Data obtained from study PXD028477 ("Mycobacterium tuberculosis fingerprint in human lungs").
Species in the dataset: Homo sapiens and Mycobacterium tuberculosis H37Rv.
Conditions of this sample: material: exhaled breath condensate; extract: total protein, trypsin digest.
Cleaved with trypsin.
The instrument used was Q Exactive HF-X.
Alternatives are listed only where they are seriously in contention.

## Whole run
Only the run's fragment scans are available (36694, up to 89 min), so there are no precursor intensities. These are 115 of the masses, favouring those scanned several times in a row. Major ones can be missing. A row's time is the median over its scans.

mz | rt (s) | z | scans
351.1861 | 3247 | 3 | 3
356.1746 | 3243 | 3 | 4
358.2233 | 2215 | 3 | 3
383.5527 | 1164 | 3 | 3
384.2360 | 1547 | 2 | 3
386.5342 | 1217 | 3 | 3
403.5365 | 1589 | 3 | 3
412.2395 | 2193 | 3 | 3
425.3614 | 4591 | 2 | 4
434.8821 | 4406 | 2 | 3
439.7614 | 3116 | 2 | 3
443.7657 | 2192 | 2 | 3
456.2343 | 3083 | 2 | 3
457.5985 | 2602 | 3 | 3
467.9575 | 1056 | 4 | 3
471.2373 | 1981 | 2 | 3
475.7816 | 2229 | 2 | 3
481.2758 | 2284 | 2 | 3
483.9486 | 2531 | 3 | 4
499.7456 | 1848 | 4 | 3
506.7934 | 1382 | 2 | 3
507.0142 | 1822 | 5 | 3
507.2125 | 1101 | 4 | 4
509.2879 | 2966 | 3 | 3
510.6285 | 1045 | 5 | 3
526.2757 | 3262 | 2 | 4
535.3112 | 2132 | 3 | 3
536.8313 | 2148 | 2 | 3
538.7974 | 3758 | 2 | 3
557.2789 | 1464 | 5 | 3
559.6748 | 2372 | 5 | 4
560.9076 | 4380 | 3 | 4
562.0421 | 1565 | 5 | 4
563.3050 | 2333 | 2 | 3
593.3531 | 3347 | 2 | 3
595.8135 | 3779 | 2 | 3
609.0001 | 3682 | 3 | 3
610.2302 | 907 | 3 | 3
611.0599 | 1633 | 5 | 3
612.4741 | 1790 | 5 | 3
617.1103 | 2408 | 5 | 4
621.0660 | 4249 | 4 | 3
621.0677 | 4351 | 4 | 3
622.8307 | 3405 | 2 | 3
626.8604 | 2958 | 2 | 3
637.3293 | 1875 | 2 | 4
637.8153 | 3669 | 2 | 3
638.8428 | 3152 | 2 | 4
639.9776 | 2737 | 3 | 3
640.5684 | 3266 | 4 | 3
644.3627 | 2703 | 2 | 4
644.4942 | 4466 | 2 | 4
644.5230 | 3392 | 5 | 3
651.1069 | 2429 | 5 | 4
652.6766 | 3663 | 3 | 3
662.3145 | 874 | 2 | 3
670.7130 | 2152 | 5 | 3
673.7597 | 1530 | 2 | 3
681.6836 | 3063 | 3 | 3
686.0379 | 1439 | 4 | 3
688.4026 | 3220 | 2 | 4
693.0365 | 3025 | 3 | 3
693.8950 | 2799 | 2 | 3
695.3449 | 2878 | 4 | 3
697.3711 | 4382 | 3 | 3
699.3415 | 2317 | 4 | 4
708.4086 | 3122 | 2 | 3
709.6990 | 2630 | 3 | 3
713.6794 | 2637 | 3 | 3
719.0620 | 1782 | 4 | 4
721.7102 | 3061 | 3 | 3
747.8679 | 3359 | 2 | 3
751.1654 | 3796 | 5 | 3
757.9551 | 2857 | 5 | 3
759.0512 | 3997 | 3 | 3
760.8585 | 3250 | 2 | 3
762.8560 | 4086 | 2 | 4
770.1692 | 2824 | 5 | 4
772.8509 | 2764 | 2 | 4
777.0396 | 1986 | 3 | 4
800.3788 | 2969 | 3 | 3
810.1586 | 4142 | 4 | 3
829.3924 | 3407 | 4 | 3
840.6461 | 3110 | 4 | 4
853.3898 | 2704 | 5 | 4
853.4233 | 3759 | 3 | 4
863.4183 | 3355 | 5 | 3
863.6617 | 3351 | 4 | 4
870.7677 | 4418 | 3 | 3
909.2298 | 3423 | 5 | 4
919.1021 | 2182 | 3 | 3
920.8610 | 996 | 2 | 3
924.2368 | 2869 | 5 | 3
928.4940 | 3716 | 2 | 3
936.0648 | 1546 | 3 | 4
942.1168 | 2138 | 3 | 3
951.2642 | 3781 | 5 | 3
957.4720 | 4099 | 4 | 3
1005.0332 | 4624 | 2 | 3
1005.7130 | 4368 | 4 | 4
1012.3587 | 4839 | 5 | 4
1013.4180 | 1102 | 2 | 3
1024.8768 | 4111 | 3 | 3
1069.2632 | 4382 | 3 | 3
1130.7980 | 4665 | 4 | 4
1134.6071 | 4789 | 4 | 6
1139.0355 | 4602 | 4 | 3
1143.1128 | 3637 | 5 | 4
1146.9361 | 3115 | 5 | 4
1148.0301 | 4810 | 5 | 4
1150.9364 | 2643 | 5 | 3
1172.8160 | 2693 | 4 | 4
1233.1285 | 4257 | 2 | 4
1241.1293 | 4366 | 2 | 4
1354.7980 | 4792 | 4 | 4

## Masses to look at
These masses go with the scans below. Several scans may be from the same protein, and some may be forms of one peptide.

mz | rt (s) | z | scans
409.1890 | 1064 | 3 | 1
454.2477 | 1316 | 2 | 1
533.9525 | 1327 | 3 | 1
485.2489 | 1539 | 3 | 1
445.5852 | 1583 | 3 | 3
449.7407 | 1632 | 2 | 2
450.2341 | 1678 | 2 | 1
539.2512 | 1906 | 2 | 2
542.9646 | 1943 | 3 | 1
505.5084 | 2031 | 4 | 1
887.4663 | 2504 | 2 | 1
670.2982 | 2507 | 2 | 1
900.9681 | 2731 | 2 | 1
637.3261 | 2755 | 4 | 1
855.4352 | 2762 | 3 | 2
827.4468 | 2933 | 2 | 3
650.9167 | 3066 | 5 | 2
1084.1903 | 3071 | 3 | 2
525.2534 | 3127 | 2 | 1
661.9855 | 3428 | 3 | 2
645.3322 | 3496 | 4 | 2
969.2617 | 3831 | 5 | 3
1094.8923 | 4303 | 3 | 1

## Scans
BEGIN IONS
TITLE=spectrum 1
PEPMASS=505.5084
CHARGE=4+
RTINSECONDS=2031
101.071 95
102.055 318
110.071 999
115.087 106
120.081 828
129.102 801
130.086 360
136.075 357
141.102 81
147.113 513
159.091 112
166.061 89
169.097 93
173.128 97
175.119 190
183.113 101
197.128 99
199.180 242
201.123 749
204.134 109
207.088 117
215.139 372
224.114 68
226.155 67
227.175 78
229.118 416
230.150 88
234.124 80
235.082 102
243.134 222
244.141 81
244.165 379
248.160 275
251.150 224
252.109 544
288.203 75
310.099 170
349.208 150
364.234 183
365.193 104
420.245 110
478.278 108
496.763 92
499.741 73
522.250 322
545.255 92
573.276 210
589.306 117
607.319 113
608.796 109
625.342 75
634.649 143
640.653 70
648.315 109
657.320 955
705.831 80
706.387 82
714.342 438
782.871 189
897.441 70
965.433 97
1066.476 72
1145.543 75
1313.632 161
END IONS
Call: VELLHNPAFC[+119.0041]SLATTKR
Estimated confidence: 80%
Source protein: Complement C3 (C3, P01024), if the peptide is right
Fragment ions:
175.12: y1 +R
499.74: y8 2+
1145.54: y9 +F
573.28: y9 2+
608.80: y10 2+ +A
1313.63: y11 +P
657.32: y11 2+
714.34: y12 2+ +N
782.87: y13 2+ +H
522.25: y13 3+
640.65: y16 3+ +ELL
229.12: b2 +VE
706.39: b6
648.32: y11-H2O 2+
705.83: y12-NH3 2+
201.12: a2
141.10: internal PA-CO
169.10: internal PA
199.18: internal LL-CO
215.14: internal EL-CO
224.11: internal HN-CO
227.18: internal LL
230.15: internal TK
243.13: internal EL
251.15: internal LH
252.11: internal HN
364.23: internal LLH
365.19: internal LHN
478.28: internal LLHN
102.06: E immonium
110.07: H immonium
120.08: F immonium

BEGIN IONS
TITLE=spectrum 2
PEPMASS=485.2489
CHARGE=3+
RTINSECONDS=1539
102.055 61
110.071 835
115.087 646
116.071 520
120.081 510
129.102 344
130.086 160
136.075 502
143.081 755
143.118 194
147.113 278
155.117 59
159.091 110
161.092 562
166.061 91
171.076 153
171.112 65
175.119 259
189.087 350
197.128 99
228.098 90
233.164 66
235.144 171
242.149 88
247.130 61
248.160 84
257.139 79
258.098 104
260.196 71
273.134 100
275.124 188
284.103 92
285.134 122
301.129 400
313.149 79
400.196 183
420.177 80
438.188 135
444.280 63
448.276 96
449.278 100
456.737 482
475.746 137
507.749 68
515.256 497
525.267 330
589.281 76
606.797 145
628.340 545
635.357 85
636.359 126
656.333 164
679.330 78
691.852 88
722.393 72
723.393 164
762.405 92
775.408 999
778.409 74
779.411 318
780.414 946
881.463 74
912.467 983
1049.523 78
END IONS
Call: AAVYHHFISD[-18.0106]GVR
Estimated confidence: 60%
Close rivals: AAVYHHFIS[-18.0106]DGVR, 30%
Too few site-determining ions to place the modification firmly.
Source protein: Complement C3 (C3, P01024)
Fragment ions for the leading candidate:
175.12: y1 +R
515.26: y5
628.34: y6 +I
775.41: y7 +F
912.47: y8 +H
456.74: y8 2+
1049.52: y9 +H
525.27: y9 2+
606.80: y10 2+ +Y
656.33: y11 2+ +V
691.85: y12 2+ +A
143.08: b2 +AA
242.15: b3 +V
679.33: b6 +YHH
115.09: a2
143.12: internal AV-CO
171.11: internal AV
247.13: internal HH-CO
257.14: internal HF-CO
273.13: internal YH-CO
275.12: internal HH
285.13: internal HF
301.13: internal YH
400.20: internal VYH
438.19: internal YHH
110.07: H immonium
120.08: F immonium
136.08: Y immonium

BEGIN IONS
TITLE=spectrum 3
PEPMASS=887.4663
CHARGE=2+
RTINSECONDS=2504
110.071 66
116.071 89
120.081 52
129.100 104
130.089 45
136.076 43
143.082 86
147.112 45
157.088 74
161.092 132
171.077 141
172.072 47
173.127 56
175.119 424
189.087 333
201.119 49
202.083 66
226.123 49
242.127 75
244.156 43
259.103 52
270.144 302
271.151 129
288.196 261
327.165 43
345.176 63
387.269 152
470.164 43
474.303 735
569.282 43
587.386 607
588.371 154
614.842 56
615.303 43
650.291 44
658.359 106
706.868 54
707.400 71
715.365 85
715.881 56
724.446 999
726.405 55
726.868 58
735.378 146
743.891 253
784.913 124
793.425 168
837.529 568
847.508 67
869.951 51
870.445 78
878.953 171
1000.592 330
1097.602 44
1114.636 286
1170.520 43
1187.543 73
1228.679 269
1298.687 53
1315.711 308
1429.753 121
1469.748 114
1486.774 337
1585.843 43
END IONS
Call: STVGNSNNYLHLSVLR
Estimated confidence: 99%
Source protein: Complement C3 (C3, P01024)
Fragment ions:
175.12: y1 +R
387.27: y3 +VL
474.30: y4 +S
587.39: y5 +L
724.45: y6 +H
837.53: y7 +L
1000.59: y8 +Y
1114.64: y9 +N
1228.68: y10 +N
614.84: y10 2+
1315.71: y11 +S
658.36: y11 2+
1429.75: y12 +N
1486.77: y13 +G
743.89: y13 2+
1585.84: y14 +V
793.43: y14 2+
189.09: b2 +ST
345.18: b4 +VG
1187.54: b11
1097.60: y9-NH3
1298.69: y11-NH3
706.87: y12-NH3 2+
1469.75: y13-NH3
735.38: y13-NH3 2+
784.91: y14-NH3 2+
171.08: b2-H2O
270.14: b3-H2O
327.17: b4-H2O
1170.52: b11-NH3
161.09: a2
878.95: parent-NH3 2+
172.07: internal GN
202.08: internal NS
259.10: internal GNS
110.07: H immonium
136.08: Y immonium

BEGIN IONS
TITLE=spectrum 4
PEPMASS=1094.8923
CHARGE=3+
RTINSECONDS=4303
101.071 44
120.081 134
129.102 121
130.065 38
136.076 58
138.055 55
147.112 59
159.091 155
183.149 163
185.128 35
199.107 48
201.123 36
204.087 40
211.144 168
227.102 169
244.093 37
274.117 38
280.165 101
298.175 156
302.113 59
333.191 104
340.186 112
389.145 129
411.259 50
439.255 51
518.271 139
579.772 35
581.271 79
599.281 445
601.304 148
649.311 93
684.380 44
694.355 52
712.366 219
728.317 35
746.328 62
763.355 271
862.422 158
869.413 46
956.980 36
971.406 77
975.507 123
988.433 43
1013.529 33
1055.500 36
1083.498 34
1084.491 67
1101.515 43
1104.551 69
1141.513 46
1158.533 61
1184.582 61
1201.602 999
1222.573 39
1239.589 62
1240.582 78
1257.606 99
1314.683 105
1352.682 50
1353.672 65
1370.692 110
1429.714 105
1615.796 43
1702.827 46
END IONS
Call: QDSLSSQNQLGVLPLSWDIPELVNMGQWK
Estimated confidence: 99%
Source protein: Complement C3 (C3, P01024)
Fragment ions:
147.11: y1 +K
333.19: y2 +W
518.27: y4 +GQ
649.31: y5 +M
763.36: y6 +N
862.42: y7 +V
975.51: y8 +L
1104.55: y9 +E
1201.60: y10 +P
601.30: y10 2+
1314.68: y11 +I
1429.71: y12 +D
1615.80: y13 +W
1702.83: y14 +S
956.98: y16 2+ +PL
1013.53: y17 2+ +L
244.09: b2 +QD
746.33: b7
988.43: b9 +NQ
1101.52: b10 +L
1158.53: b11 +G
1257.61: b12 +V
1370.69: b13 +L
129.10: y1-H2O
1184.58: y10-NH3
728.32: b7-H2O
971.41: b9-NH3
1083.50: b10-H2O
1084.49: b10-NH3
1141.51: b11-NH3
1239.59: b12-H2O
1240.58: b12-NH3
1352.68: b13-H2O
1353.67: b13-NH3
101.07: a1
183.15: internal LP-CO
199.11: internal PE-CO
201.12: internal SL
211.14: internal LP
227.10: internal PE
274.12: internal SW
280.17: internal PLS-H2O
298.18: internal PLS
302.11: internal WD
340.19: internal IPE
389.15: internal SWD
411.26: internal LPLS
439.26: internal PELV
599.28: internal PLSWD
712.37: internal PLSWDI
159.09: W immonium

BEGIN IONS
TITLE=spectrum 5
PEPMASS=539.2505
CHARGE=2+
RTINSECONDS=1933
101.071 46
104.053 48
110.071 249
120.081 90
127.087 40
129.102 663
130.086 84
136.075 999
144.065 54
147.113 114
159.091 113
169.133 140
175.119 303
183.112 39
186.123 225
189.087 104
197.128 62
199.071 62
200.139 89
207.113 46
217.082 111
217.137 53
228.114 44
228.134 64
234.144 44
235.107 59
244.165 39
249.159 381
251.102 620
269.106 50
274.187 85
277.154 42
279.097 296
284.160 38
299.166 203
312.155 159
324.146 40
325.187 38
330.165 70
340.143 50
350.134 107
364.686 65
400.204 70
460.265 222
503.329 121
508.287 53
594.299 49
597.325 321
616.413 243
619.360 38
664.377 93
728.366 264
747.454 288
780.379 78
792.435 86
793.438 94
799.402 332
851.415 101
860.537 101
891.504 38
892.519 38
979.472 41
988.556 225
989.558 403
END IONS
Call: DYAMHWVR
Estimated confidence: 99%
Source protein: Immunoglobulin heavy variable 3-43D (IGHV3-43D, P0DP04) (or a close relative)
Fragment ions:
175.12: y1 +R
274.19: y2 +V
460.27: y3 +W
597.33: y4 +H
299.17: y4 2+
728.37: y5 +M
364.69: y5 2+
799.40: y6 +A
400.20: y6 2+
279.10: b2 +DY
350.13: b3 +A
251.10: a2
207.11: internal YA-CO
235.11: internal YA
269.11: internal MH
324.15: internal HW
340.14: internal AMH
104.05: M immonium
110.07: H immonium
136.08: Y immonium
159.09: W immonium

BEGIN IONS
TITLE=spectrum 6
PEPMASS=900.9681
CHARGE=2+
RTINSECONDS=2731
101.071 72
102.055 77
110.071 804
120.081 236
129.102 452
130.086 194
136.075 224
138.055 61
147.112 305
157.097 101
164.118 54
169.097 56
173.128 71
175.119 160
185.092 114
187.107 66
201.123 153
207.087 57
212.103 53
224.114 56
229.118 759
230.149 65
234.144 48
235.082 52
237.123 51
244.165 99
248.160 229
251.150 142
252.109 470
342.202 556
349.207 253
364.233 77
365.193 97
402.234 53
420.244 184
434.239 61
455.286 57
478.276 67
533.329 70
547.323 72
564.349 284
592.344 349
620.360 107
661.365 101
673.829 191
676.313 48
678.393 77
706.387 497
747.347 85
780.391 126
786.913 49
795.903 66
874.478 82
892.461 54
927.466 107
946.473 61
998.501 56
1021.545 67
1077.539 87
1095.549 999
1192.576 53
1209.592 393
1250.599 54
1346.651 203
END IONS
Call: VELLHNPAFC[+57.0215]SLATTK
Estimated confidence: 99%
Source protein: Complement C3 (C3, P01024)
Fragment ions:
147.11: y1 +K
248.16: y2 +T
349.21: y3 +T
420.24: y4 +A
533.33: y5 +L
620.36: y6 +S
780.39: y7 +C[+57.0215]
927.47: y8 +F
998.50: y9 +A
1095.55: y10 +P
1209.59: y11 +N
1346.65: y12 +H
673.83: y12 2+
786.91: y14 2+ +LL
229.12: b2 +VE
342.20: b3 +L
455.29: b4 +L
592.34: b5 +H
706.39: b6 +N
874.48: b8 +PA
1021.55: b9 +F
129.10: y1-H2O
130.09: y1-NH3
230.15: y2-H2O
402.23: y4-H2O
1077.54: y10-H2O
1192.58: y11-NH3
1250.60: b11-H2O
201.12: a2
564.35: a5
678.39: a6
892.46: parent-NH3 2+
169.10: internal PA
212.10: internal NP
224.11: internal HN-CO
251.15: internal LH
252.11: internal HN
364.23: internal LLH
365.19: internal LHN
478.28: internal LLHN
676.31: internal PAFC[+57.0215]SL
102.06: E immonium
110.07: H immonium
120.08: F immonium

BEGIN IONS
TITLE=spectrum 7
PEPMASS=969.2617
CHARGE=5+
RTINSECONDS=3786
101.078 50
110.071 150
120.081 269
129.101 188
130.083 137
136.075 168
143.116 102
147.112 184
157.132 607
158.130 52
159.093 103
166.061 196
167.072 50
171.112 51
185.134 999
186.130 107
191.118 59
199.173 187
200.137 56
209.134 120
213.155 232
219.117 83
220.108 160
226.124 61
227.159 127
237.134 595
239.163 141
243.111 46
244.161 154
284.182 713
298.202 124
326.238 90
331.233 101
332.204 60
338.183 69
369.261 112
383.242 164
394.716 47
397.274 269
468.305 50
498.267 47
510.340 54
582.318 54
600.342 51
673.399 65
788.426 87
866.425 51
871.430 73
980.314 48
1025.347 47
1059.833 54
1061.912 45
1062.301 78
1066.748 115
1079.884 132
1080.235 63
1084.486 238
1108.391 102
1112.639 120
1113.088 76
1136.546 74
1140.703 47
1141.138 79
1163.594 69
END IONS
Call: unidentified

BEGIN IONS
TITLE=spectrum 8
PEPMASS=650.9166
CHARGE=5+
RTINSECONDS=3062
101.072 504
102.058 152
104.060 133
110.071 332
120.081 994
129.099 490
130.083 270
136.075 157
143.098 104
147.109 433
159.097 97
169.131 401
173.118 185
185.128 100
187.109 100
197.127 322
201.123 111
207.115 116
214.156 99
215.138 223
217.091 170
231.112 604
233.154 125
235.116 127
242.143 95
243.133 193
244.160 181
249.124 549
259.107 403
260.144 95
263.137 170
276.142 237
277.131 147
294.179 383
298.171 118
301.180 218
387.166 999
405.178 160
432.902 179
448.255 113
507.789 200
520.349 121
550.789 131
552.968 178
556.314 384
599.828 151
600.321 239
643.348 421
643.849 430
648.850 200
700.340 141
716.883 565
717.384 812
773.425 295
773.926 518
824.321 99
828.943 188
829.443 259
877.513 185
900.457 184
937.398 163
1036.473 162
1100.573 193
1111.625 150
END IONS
Call: LESEETMVLEAHDAQGDVPVTVTVHDFPGK
Estimated confidence: 60%
Source protein: Complement C3 (C3, P01024), if the peptide is right
Fragment ions:
448.26: y4
700.34: y6 +HD
900.46: y8 +TV
1100.57: y10 +TV
550.79: y10 2+
600.32: y11 2+ +V
648.85: y12 2+ +P
432.90: y12 3+
243.13: b2 +LE
187.11: y2-NH3
215.14: a2
110.07: H immonium
120.08: F immonium

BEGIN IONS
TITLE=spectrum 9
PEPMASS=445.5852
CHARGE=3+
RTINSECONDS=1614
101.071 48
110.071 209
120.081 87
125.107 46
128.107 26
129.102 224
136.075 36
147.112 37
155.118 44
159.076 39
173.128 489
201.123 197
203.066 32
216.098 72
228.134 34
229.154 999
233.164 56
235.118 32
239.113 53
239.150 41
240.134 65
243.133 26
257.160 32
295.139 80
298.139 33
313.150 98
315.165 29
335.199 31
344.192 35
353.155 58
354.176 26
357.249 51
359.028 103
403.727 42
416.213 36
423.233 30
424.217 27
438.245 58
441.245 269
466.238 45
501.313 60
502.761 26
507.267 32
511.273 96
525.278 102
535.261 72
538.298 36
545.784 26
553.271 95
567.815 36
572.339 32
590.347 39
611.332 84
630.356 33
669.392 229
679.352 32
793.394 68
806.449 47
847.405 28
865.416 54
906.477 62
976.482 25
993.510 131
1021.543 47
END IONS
Call: LSINTHPSQKPL
Estimated confidence: 99%
Source protein: Complement C3 (C3, P01024)
Fragment ions:
229.15: y2 +PL
357.25: y3 +K
572.34: y5 +SQ
669.39: y6 +P
335.20: y6 2+
806.45: y7 +H
403.73: y7 2+
1021.54: y9 +NT
511.27: y9 2+
567.82: y10 2+ +I
611.33: y11 2+ +S
201.12: b2 +LS
502.76: y9-NH3 2+
173.13: a2
216.10: internal NT
228.13: internal IN
235.12: internal HP
239.11: internal TH
257.16: internal QK
295.14: internal PSQ-H2O
313.15: internal PSQ
315.17: internal SIN
344.19: internal SQK
353.16: internal NTH
416.21: internal SINT
441.25: internal PSQK
466.24: internal INTH
538.30: internal PSQKP
101.07: Q immonium
110.07: H immonium

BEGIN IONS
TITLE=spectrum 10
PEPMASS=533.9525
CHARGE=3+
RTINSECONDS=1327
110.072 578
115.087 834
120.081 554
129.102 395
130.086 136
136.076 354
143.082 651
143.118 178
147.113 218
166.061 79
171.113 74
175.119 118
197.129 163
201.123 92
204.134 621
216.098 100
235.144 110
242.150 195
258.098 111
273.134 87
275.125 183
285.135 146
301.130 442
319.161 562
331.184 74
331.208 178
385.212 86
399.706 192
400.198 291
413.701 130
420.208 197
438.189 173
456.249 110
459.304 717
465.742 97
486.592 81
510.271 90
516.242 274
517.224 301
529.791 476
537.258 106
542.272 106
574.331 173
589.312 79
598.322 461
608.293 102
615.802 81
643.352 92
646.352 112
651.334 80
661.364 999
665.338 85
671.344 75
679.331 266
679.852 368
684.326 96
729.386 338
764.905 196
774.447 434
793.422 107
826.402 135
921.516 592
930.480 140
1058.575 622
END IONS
Call: AAVYHHFISDGVRK
Estimated confidence: 99%
Source protein: Complement C3 (C3, P01024)
Fragment ions:
147.11: y1 +K
459.30: y4 +GVR
574.33: y5 +D
661.36: y6 +S
331.18: y6 2+
774.45: y7 +I
921.52: y8 +F
1058.58: y9 +H
529.79: y9 2+
598.32: y10 2+ +H
679.85: y11 2+ +Y
729.39: y12 2+ +V
486.59: y12 3+
764.91: y13 2+ +A
510.27: y13 3+
143.08: b2 +AA
242.15: b3 +V
542.27: b5 +YH
679.33: b6 +H
826.40: b7 +F
413.70: b7 2+
129.10: y1-H2O
130.09: y1-NH3
643.35: y6-H2O
589.31: y10-H2O 2+
671.34: y11-NH3 2+
115.09: a2
651.33: a6
143.12: internal AV-CO
171.11: internal AV
201.12: internal IS
273.13: internal YH-CO
275.13: internal HH
285.14: internal HF
301.13: internal YH
400.20: internal VYH
438.19: internal YHH
537.26: internal VYHH
110.07: H immonium
120.08: F immonium
136.08: Y immonium

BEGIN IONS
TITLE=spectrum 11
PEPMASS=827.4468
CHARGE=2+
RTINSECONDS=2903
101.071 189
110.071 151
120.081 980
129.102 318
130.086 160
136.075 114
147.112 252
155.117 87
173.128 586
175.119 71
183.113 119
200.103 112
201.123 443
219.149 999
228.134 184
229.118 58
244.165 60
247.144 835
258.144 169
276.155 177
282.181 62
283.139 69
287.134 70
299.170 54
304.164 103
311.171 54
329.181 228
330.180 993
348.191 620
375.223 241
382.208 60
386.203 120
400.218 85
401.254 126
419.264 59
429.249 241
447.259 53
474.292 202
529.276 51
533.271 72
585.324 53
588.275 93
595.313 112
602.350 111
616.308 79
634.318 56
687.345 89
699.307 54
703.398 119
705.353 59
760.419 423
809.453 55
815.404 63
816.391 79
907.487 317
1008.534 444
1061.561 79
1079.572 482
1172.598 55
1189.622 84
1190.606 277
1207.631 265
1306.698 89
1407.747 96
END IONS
Call: FVTVQATFGTQVVEK
Estimated confidence: 99%
Source protein: Complement C3 (C3, P01024)
Fragment ions:
147.11: y1 +K
276.16: y2 +E
375.22: y3 +V
474.29: y4 +V
602.35: y5 +Q
703.40: y6 +T
760.42: y7 +G
907.49: y8 +F
1008.53: y9 +T
1079.57: y10 +A
1207.63: y11 +Q
1306.70: y12 +V
1407.75: y13 +T
247.14: b2 +FV
348.19: b3 +T
447.26: b4 +V
129.10: y1-H2O
130.09: y1-NH3
258.14: y2-H2O
585.32: y5-NH3
1061.56: y10-H2O
1189.62: y11-H2O
1190.61: y11-NH3
595.31: y11-H2O 2+
330.18: b3-H2O
429.25: b4-H2O
219.15: a2
419.26: a4
173.13: internal VT-CO
183.11: internal VT-H2O
200.10: internal QA
201.12: internal VT
228.13: internal VQ
229.12: internal VE
287.13: internal GTQ
299.17: internal VQA
311.17: internal TVQ-H2O
329.18: internal TVQ
386.20: internal GTQV
400.22: internal TVQA
101.07: Q immonium
120.08: F immonium

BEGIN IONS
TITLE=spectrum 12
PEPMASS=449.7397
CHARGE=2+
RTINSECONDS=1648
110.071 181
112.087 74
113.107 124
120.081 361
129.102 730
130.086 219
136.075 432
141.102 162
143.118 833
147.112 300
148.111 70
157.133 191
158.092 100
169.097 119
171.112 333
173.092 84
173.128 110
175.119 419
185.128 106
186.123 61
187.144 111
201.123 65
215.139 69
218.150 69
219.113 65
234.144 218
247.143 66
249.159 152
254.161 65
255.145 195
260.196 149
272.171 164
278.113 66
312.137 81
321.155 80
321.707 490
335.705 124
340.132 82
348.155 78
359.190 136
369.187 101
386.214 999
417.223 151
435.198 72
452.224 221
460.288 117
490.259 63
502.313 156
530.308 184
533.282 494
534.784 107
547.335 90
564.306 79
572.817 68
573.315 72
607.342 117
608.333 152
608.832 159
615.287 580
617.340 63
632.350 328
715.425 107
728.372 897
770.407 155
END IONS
Call: AVLYNYR
Estimated confidence: 90%
Source protein: Complement C3 (C3, P01024)
Fragment ions:
175.12: y1 +R
452.22: y3 +NY
615.29: y4 +Y
728.37: y5 +L
171.11: b2 +AV
158.09: y1-NH3
321.16: y2-NH3
435.20: y3-NH3
143.12: a2
112.09: R-NH3 immonium
136.08: Y immonium

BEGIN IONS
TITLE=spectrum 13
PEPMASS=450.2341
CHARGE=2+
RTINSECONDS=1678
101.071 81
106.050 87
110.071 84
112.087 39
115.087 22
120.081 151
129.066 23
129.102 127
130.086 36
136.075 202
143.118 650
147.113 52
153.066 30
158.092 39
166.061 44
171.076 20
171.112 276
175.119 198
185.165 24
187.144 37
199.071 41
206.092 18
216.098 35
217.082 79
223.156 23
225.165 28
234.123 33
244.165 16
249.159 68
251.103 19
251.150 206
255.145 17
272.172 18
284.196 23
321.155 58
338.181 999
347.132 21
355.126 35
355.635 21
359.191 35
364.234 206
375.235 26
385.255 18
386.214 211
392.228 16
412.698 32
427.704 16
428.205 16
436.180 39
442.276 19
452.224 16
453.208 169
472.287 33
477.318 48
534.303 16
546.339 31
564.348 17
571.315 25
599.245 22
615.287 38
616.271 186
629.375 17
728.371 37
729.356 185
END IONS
Compared with scan 12, this peptide measures about 0.99 Da heavier. Shared peaks include scan 12's b2 and y1. Moved by the same mass: that scan's y3 to 453.21, y4 to 616.27, y5 to 729.36.
Call: AVLYN[+0.9840]YR
Estimated confidence: 99%
Source protein: Complement C3 (C3, P01024)
Fragment ions:
175.12: y1 +R
338.18: y2 +Y
453.21: y3 +N[+0.9840]
616.27: y4 +Y
729.36: y5 +L
171.11: b2 +AV
284.20: b3 +L
158.09: y1-NH3
321.16: y2-NH3
436.18: y3-NH3
599.25: y4-NH3
143.12: a2
112.09: R-NH3 immonium
136.08: Y immonium

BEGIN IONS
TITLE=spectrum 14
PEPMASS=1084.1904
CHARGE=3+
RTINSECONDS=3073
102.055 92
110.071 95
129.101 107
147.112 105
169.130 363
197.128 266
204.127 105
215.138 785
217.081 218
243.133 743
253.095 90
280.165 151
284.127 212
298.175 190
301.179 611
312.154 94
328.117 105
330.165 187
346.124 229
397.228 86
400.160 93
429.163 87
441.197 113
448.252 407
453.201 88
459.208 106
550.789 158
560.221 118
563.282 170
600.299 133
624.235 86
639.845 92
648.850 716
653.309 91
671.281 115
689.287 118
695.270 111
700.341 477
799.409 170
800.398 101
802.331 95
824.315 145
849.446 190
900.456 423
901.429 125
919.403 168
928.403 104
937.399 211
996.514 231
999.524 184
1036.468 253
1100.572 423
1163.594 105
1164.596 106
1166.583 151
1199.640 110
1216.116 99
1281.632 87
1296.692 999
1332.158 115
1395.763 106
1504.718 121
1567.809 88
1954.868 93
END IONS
Call: LESEETMVLEAHDAQGDVPVTVTVHDFPGK
Estimated confidence: 99%
Source protein: Complement C3 (C3, P01024)
Fragment ions:
147.11: y1 +K
448.25: y4 +FPG
563.28: y5 +D
700.34: y6 +H
799.41: y7 +V
900.46: y8 +T
999.52: y9 +V
1100.57: y10 +T
550.79: y10 2+
1199.64: y11 +V
1296.69: y12 +P
648.85: y12 2+
1395.76: y13 +V
1567.81: y15 +GD
1166.58: y22 2+
1216.12: y23 2+ +V
1281.63: y24 2+ +M
1332.16: y25 2+ +T
1504.72: y28 2+ +SEE
243.13: b2 +LE
330.17: b3 +S
459.21: b4 +E
919.40: b8
928.40: b17 2+
1954.87: b18 +V
129.10: y1-H2O
639.85: y12-H2O 2+
312.15: b3-H2O
441.20: b4-H2O
671.28: b6-H2O
802.33: b7-H2O
215.14: a2
197.13: internal VP
217.08: internal ES
280.17: internal PVT-H2O
298.18: internal PVT
346.12: internal ESE
400.16: internal HDF
102.06: E immonium
110.07: H immonium

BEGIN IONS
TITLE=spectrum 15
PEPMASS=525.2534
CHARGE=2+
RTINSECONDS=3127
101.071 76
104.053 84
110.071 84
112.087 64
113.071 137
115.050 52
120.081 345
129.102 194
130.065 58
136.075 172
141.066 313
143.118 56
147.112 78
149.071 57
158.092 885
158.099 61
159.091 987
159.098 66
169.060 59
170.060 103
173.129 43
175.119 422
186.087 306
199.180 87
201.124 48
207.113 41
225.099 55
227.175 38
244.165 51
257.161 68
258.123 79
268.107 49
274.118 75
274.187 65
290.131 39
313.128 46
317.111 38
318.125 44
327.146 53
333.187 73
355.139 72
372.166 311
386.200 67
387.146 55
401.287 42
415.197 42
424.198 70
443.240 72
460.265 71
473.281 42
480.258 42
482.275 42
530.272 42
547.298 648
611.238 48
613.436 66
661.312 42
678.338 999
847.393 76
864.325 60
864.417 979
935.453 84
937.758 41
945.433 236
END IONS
Call: NAWMSWVR
Estimated confidence: 99%
Source protein: Immunoglobulin heavy variable 3-15 (IGHV3-15, A0A0B4J1V0)
Fragment ions:
175.12: y1 +R
274.19: y2 +V
460.27: y3 +W
547.30: y4 +S
678.34: y5 +M
864.42: y6 +W
935.45: y7 +A
186.09: b2 +NA
372.17: b3 +W
257.16: y2-NH3
443.24: y3-NH3
530.27: y4-NH3
661.31: y5-NH3
847.39: y6-NH3
424.20: y6-NH3 2+
169.06: b2-NH3
355.14: b3-NH3
158.09: a2
258.12: internal AW
274.12: internal SW
290.13: internal WM-CO
318.13: internal WM
104.05: M immonium
112.09: R-NH3 immonium
159.09: W immonium

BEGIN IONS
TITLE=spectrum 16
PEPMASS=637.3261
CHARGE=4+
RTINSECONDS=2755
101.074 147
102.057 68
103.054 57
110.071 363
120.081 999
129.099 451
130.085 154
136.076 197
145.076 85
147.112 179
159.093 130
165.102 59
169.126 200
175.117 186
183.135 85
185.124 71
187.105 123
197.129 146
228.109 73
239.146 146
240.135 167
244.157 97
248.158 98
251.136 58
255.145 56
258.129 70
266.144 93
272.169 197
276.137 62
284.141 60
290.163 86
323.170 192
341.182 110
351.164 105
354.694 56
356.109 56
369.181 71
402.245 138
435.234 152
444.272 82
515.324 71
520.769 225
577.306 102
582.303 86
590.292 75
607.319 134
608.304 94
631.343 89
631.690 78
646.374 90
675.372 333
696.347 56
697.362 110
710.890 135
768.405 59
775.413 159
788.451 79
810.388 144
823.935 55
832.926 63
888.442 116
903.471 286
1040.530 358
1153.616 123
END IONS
Call: no confident match

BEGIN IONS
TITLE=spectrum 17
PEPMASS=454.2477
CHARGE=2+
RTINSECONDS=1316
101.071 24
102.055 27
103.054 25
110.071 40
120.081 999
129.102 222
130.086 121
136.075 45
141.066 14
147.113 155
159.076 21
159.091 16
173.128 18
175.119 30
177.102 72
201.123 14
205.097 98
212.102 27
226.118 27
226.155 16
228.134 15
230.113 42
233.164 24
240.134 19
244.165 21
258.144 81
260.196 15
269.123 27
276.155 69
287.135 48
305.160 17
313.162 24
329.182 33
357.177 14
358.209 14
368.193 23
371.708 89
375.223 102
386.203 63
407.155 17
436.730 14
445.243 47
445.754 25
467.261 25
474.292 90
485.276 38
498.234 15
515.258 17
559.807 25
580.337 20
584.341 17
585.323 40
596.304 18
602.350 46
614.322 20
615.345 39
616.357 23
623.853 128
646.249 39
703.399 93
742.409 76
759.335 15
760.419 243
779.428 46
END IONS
Relative to scan 11, the neutral mass is about 746.40 Da lighter. Shared peaks include that scan's y1, y2, y3, y4, y5, y6 and y7.
Call: FGTQVVEK
Estimated confidence: 99%
Source protein: Complement C3 (C3, P01024)
Fragment ions:
147.11: y1 +K
276.16: y2 +E
375.22: y3 +V
474.29: y4 +V
602.35: y5 +Q
703.40: y6 +T
760.42: y7 +G
205.10: b2 +FG
129.10: y1-H2O
130.09: y1-NH3
258.14: y2-H2O
584.34: y5-H2O
585.32: y5-NH3
742.41: y7-H2O
371.71: y7-H2O 2+
515.26: b5-H2O
177.10: a2
445.24: parent-H2O 2+
141.07: internal GT-H2O
159.08: internal GT
212.10: internal TQ-H2O
228.13: internal QV
230.11: internal TQ
269.12: internal GTQ-H2O
287.14: internal GTQ
329.18: internal TQV
386.20: internal GTQV
101.07: Q immonium
102.06: E immonium
120.08: F immonium

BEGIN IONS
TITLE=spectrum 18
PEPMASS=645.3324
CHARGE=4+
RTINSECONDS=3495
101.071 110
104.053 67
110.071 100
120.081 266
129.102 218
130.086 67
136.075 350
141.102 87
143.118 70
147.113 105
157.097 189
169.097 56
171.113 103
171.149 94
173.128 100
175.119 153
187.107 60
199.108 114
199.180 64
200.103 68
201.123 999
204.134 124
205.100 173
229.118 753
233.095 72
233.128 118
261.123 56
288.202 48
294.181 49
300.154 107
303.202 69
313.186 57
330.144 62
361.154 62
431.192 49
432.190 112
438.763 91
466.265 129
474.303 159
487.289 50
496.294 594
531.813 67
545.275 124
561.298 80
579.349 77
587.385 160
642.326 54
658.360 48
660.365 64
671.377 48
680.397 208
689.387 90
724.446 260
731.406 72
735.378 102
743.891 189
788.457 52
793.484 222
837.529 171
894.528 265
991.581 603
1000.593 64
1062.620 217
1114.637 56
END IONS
Compared with scan 3, this peptide measures about 804.38 Da heavier. Recurring here: scan 3's y4, y5, y6, y7, y8, y9, y11 2+ and y13 2+.
Call: TMQALPYSTVGNSNNYLHLSVLR
Estimated confidence: 99%
Source protein: Complement C3 (C3, P01024)
Fragment ions:
175.12: y1 +R
288.20: y2 +L
474.30: y4 +SV
587.39: y5 +L
724.45: y6 +H
837.53: y7 +L
1000.59: y8 +Y
1114.64: y9 +N
658.36: y11 2+ +SN
743.89: y13 2+ +GN
233.10: b2 +TM
361.15: b3 +Q
432.19: b4 +A
545.28: b5 +L
642.33: b6 +P
735.38: y13-NH3 2+
205.10: a2
313.19: internal QAL
101.07: Q immonium
104.05: M immonium
110.07: H immonium
136.08: Y immonium
Likely also present: DIAPTLTLYVGK (2+, m/z 645.86): y1 147.11, y2 204.13, b2 229.12, b3 300.15, y3 303.20, y4 466.27, y5 579.35, y6 680.40, y7 793.48, y8 894.53, y9 991.58, y10 1062.62

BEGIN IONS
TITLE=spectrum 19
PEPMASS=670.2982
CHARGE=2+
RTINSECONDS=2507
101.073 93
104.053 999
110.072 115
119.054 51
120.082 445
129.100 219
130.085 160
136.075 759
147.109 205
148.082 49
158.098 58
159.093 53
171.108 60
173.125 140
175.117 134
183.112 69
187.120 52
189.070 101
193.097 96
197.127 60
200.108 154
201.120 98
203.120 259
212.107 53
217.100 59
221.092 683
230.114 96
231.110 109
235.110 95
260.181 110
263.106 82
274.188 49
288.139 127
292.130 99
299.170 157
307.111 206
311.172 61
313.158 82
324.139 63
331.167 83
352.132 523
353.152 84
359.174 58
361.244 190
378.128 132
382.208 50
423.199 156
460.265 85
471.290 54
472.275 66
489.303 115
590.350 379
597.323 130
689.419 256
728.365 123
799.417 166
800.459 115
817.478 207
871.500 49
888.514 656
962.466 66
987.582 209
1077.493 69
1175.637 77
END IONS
Compared with scan 5, the neutral mass is about 262.10 Da heavier. Shared peaks include that scan's y1, y2, y3, y4, y5 and y6.
Call: FDDYAMHWVR
Estimated confidence: 98%
Source protein: Immunoglobulin heavy variable 3-43D (IGHV3-43D, P0DP04) (or a close relative)
Fragment ions:
175.12: y1 +R
274.19: y2 +V
460.27: y3 +W
597.32: y4 +H
728.37: y5 +M
799.42: y6 +A
962.47: y7 +Y
1077.49: y8 +D
263.11: b2 +FD
378.13: b3 +D
235.11: a2
104.05: M immonium
110.07: H immonium
120.08: F immonium
136.08: Y immonium
159.09: W immonium

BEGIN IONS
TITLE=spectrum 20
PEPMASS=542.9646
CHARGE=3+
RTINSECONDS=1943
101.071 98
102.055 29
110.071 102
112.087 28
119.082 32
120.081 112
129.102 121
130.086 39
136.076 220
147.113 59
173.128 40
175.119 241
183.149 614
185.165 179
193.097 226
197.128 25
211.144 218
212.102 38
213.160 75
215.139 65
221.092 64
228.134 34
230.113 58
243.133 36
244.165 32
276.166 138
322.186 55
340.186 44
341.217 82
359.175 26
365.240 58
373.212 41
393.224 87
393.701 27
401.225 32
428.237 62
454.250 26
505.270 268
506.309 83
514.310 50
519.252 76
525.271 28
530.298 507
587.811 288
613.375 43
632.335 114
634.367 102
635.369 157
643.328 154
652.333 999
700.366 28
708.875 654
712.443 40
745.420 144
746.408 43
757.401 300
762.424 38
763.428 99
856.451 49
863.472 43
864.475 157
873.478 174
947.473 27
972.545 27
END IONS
Call: IPIEDGSGEVVLS[+27.9949]RK
Estimated confidence: 85%
Source protein: Complement C3 (C3, P01024)
Fragment ions:
147.11: y1 +K
365.24: y6 2+
530.30: y10 2+
587.81: y11 2+ +D
652.33: y12 2+ +E
708.88: y13 2+ +I
757.40: y14 2+ +P
505.27: y14 3+
211.14: b2 +IP
129.10: y1-H2O
130.09: y1-NH3
613.38: y5-NH3
712.44: y6-NH3
643.33: y12-H2O 2+
700.37: y13-NH3 2+
183.15: a2
185.17: internal VL-CO
213.16: internal VL
102.06: E immonium
112.09: R-NH3 immonium

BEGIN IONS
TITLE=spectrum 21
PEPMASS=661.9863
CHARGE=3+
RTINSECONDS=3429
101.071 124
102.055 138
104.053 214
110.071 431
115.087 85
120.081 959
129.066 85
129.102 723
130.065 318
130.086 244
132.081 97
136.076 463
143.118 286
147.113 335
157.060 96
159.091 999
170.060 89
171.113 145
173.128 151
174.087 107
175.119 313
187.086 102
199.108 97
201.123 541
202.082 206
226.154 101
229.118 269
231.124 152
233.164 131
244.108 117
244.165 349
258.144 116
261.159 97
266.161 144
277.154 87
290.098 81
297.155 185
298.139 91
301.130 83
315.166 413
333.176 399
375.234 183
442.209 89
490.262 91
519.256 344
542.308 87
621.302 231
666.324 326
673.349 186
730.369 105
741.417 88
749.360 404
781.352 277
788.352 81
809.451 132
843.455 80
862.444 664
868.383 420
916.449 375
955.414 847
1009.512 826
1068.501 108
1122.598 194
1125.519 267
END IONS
Call: KHYLMWGLSSDFWGEK
Estimated confidence: 99%
Source protein: Complement C3 (C3, P01024)
Fragment ions:
147.11: y1 +K
333.18: y3 +GE
519.26: y4 +W
666.32: y5 +F
781.35: y6 +D
868.38: y7 +S
955.41: y8 +S
1068.50: y9 +L
1125.52: y10 +G
266.16: b2 +KH
542.31: b4 +YL
673.35: b5 +M
916.45: b7 +WG
129.10: y1-H2O
130.09: y1-NH3
258.14: y2-H2O
315.17: y3-H2O
143.12: internal GL-CO
171.11: internal GL
173.13: internal LS-CO
201.12: internal LS
244.11: internal WG
277.15: internal YL
290.10: internal SSD
301.13: internal HY
102.06: E immonium
104.05: M immonium
110.07: H immonium
120.08: F immonium
136.08: Y immonium
159.09: W immonium

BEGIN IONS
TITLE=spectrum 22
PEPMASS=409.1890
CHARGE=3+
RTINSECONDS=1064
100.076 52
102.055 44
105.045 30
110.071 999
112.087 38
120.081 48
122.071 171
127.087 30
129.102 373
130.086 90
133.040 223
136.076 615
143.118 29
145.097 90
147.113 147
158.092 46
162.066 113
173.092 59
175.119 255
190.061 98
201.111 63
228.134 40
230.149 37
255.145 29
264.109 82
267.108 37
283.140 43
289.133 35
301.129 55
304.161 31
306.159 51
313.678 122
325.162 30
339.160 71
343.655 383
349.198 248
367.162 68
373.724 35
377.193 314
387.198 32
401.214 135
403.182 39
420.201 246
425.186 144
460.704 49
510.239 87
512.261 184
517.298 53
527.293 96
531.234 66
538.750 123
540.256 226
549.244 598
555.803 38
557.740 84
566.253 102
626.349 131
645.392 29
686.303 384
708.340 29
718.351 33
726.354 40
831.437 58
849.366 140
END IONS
Call: [+27.9949]-HGGLFHENMR
Estimated confidence: 75%
Source protein: Complement factor H-related protein 3 (CFHR3, Q02985), if the peptide is right
Fragment ions:
175.12: y1 +R
306.16: y2 +M
420.20: y3 +N
549.24: y4 +E
686.30: y5 +H
343.66: y5 2+
540.26: b5
339.16: b6 2+ +H
460.70: b8 2+ +EN
158.09: y1-NH3
289.13: y2-NH3
531.23: y4-H2O
512.26: a5
403.18: parent-H2O 3+
228.13: internal GGL
267.11: internal HE
102.06: E immonium
110.07: H immonium
112.09: R-NH3 immonium
120.08: F immonium

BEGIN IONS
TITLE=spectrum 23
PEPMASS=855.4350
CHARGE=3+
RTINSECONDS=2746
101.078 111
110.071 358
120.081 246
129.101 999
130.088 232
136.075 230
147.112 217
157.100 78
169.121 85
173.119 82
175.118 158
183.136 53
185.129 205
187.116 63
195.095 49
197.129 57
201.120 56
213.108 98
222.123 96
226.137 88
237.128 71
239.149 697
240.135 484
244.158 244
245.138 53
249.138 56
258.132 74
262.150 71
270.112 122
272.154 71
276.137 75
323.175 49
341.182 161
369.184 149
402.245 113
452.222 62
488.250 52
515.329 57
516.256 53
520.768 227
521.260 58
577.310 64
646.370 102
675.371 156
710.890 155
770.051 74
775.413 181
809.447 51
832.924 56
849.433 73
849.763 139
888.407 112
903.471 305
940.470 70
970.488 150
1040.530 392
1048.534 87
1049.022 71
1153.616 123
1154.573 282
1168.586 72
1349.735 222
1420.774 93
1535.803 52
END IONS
Call: QKPDGVFQEDAPVIHQEMIGGLR
Estimated confidence: 99%
Source protein: Complement C3 (C3, P01024)
Fragment ions:
175.12: y1 +R
402.25: y4 +GGL
515.33: y5 +I
646.37: y6 +M
775.41: y7 +E
903.47: y8 +Q
1040.53: y9 +H
520.77: y9 2+
1153.62: y10 +I
577.31: y10 2+
1349.74: y12 +PV
675.37: y12 2+
1420.77: y13 +A
710.89: y13 2+
1535.80: y14 +D
832.92: y15 2+ +E
970.49: y17 2+ +FQ
1048.53: y19 2+ +GV
1154.57: y21 2+ +PD
770.05: y21 3+
239.15: b2-H2O
240.14: b2-NH3
120.08: b2-H2O 2+
849.43: parent-H2O 3+
849.76: parent-NH3 3+
197.13: internal PV
341.18: internal KPD
110.07: H immonium

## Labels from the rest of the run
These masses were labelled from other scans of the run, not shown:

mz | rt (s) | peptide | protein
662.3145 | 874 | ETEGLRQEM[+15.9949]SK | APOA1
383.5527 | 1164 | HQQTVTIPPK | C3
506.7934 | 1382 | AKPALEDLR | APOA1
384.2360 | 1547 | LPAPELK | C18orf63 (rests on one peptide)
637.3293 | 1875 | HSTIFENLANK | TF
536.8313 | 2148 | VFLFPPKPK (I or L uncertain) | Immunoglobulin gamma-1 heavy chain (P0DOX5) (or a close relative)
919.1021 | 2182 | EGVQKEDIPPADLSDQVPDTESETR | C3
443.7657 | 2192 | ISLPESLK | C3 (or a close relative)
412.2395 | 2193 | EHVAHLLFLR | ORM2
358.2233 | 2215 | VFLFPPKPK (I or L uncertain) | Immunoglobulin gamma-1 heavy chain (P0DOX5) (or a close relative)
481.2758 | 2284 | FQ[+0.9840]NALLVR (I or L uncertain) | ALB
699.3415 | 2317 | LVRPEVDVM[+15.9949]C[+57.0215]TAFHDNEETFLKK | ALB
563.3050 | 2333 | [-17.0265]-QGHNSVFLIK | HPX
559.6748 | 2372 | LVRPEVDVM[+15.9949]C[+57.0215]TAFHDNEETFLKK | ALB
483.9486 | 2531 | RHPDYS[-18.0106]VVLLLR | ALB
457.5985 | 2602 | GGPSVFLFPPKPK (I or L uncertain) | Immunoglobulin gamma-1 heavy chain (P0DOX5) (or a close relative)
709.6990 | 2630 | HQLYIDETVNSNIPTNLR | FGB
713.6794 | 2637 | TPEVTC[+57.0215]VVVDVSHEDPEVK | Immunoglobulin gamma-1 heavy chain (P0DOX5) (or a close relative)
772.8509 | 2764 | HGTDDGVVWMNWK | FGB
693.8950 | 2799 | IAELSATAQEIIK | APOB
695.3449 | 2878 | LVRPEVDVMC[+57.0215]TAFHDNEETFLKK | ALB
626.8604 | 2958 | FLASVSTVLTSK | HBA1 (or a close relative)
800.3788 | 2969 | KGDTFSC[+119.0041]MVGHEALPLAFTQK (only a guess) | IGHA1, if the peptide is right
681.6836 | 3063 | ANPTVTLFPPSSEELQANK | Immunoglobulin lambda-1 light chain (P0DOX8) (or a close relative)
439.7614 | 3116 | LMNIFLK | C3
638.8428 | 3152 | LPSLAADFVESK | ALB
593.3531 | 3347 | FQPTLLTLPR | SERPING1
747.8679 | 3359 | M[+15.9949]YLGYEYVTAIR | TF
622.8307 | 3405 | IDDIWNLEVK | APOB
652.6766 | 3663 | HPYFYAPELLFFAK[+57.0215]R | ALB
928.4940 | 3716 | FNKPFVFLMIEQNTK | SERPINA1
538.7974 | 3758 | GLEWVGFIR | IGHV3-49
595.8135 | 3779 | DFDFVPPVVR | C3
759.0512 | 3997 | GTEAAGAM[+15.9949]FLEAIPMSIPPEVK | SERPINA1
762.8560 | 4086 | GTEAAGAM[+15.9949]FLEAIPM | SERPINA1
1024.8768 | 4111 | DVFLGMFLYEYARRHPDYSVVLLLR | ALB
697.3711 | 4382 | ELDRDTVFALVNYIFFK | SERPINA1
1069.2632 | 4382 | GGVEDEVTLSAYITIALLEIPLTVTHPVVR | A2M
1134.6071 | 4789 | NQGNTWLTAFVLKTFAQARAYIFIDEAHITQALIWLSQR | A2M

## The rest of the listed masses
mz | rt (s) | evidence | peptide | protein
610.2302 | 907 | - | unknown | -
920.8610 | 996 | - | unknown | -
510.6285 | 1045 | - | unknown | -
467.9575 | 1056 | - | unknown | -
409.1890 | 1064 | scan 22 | [+27.9949]-HGGLFHENMR (uncertain) | CFHR3, if the peptide is right
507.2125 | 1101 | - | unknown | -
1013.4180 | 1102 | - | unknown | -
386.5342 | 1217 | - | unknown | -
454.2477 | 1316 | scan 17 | FGTQVVEK | C3
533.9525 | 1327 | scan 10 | AAVYHHFISDGVRK | C3
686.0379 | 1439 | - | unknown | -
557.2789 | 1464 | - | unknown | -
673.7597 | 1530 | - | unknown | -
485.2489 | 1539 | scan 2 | AAVYHHFISD[-18.0106]GVR (site uncertain) | C3
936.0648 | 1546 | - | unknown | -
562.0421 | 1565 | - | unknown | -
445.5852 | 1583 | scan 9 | LSINTHPSQKPL | C3
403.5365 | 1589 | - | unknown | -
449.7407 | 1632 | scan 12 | AVLYNYR | C3
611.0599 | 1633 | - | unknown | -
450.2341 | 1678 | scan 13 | AVLYN[+0.9840]YR | C3
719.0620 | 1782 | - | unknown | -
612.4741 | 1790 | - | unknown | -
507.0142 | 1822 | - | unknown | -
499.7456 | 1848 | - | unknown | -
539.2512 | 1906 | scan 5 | DYAMHWVR | IGHV3-43D (or a close relative)
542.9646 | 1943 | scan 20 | IPIEDGSGEVVLS[+27.9949]RK | C3
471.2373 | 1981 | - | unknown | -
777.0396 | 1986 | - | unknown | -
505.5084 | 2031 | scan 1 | VELLHNPAFC[+119.0041]SLATTKR (uncertain) | C3, if the peptide is right
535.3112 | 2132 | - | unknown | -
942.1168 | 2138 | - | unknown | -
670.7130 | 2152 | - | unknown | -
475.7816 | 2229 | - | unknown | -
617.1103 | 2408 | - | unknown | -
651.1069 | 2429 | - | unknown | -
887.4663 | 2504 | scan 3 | STVGNSNNYLHLSVLR | C3
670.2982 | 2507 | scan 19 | FDDYAMHWVR | IGHV3-43D (or a close relative)
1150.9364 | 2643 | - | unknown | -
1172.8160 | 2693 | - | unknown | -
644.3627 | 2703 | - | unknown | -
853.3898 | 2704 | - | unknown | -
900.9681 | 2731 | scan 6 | VELLHNPAFC[+57.0215]SLATTK | C3
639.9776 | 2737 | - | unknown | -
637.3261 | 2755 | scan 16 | unknown | -
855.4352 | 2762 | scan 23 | QKPDGVFQEDAPVIHQEMIGGLR | C3
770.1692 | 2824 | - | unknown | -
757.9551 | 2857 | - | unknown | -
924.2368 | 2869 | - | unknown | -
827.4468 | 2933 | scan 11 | FVTVQATFGTQVVEK | C3
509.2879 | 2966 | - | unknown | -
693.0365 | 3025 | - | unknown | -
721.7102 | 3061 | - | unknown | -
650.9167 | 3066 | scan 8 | LESEETMVLEAHDAQGDVPVTVTVHDFPGK (uncertain) | C3, if the peptide is right
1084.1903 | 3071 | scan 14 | LESEETMVLEAHDAQGDVPVTVTVHDFPGK | C3
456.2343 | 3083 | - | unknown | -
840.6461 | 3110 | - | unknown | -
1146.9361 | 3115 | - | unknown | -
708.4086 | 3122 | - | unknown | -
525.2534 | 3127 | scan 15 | NAWMSWVR | IGHV3-15
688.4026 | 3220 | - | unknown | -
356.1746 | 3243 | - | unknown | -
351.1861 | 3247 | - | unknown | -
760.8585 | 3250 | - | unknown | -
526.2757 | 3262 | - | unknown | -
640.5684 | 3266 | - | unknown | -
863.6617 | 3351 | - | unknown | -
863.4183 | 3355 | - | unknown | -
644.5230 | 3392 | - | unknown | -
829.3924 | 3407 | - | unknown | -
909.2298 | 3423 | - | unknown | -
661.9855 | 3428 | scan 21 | KHYLMWGLSSDFWGEK | C3
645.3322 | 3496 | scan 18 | TMQALPYSTVGNSNNYLHLSVLR | C3
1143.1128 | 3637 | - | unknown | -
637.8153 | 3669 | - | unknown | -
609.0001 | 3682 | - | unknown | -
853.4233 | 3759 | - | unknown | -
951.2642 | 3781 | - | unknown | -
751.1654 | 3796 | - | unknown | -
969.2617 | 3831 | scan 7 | unknown | -
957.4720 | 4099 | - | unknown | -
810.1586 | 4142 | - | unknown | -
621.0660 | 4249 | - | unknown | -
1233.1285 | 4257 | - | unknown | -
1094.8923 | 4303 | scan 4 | QDSLSSQNQLGVLPLSWDIPELVNMGQWK | C3
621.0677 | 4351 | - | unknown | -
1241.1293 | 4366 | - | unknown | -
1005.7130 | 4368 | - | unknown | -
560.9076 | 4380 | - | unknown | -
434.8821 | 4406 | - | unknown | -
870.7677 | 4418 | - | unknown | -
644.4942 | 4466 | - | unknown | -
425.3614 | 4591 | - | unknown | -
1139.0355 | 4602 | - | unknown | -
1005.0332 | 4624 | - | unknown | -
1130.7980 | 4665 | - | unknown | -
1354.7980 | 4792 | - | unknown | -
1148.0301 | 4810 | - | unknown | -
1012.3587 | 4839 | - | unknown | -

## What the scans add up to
- Scans 2, 3, 4, 6, 9, 10, 11, 12, 13, 14, 17, 18, 20, 21 and 23: 14 peptides of Complement C3 (C3, P01024). These scans cover residues 36-65, 105-119, 177-205, 291-305, 409-420, 440-462, 849-855, 864-879, 914-927, 1112-1134 and 1600-1615 of its 1663 residues. Scans 1 and 8 may belong here too.
- Scans 5 and 19: 2 peptides of Immunoglobulin heavy variable 3-43D (IGHV3-43D, P0DP04). These scans cover residues 48-57 of its 118 residues. Each could also come from a close relative.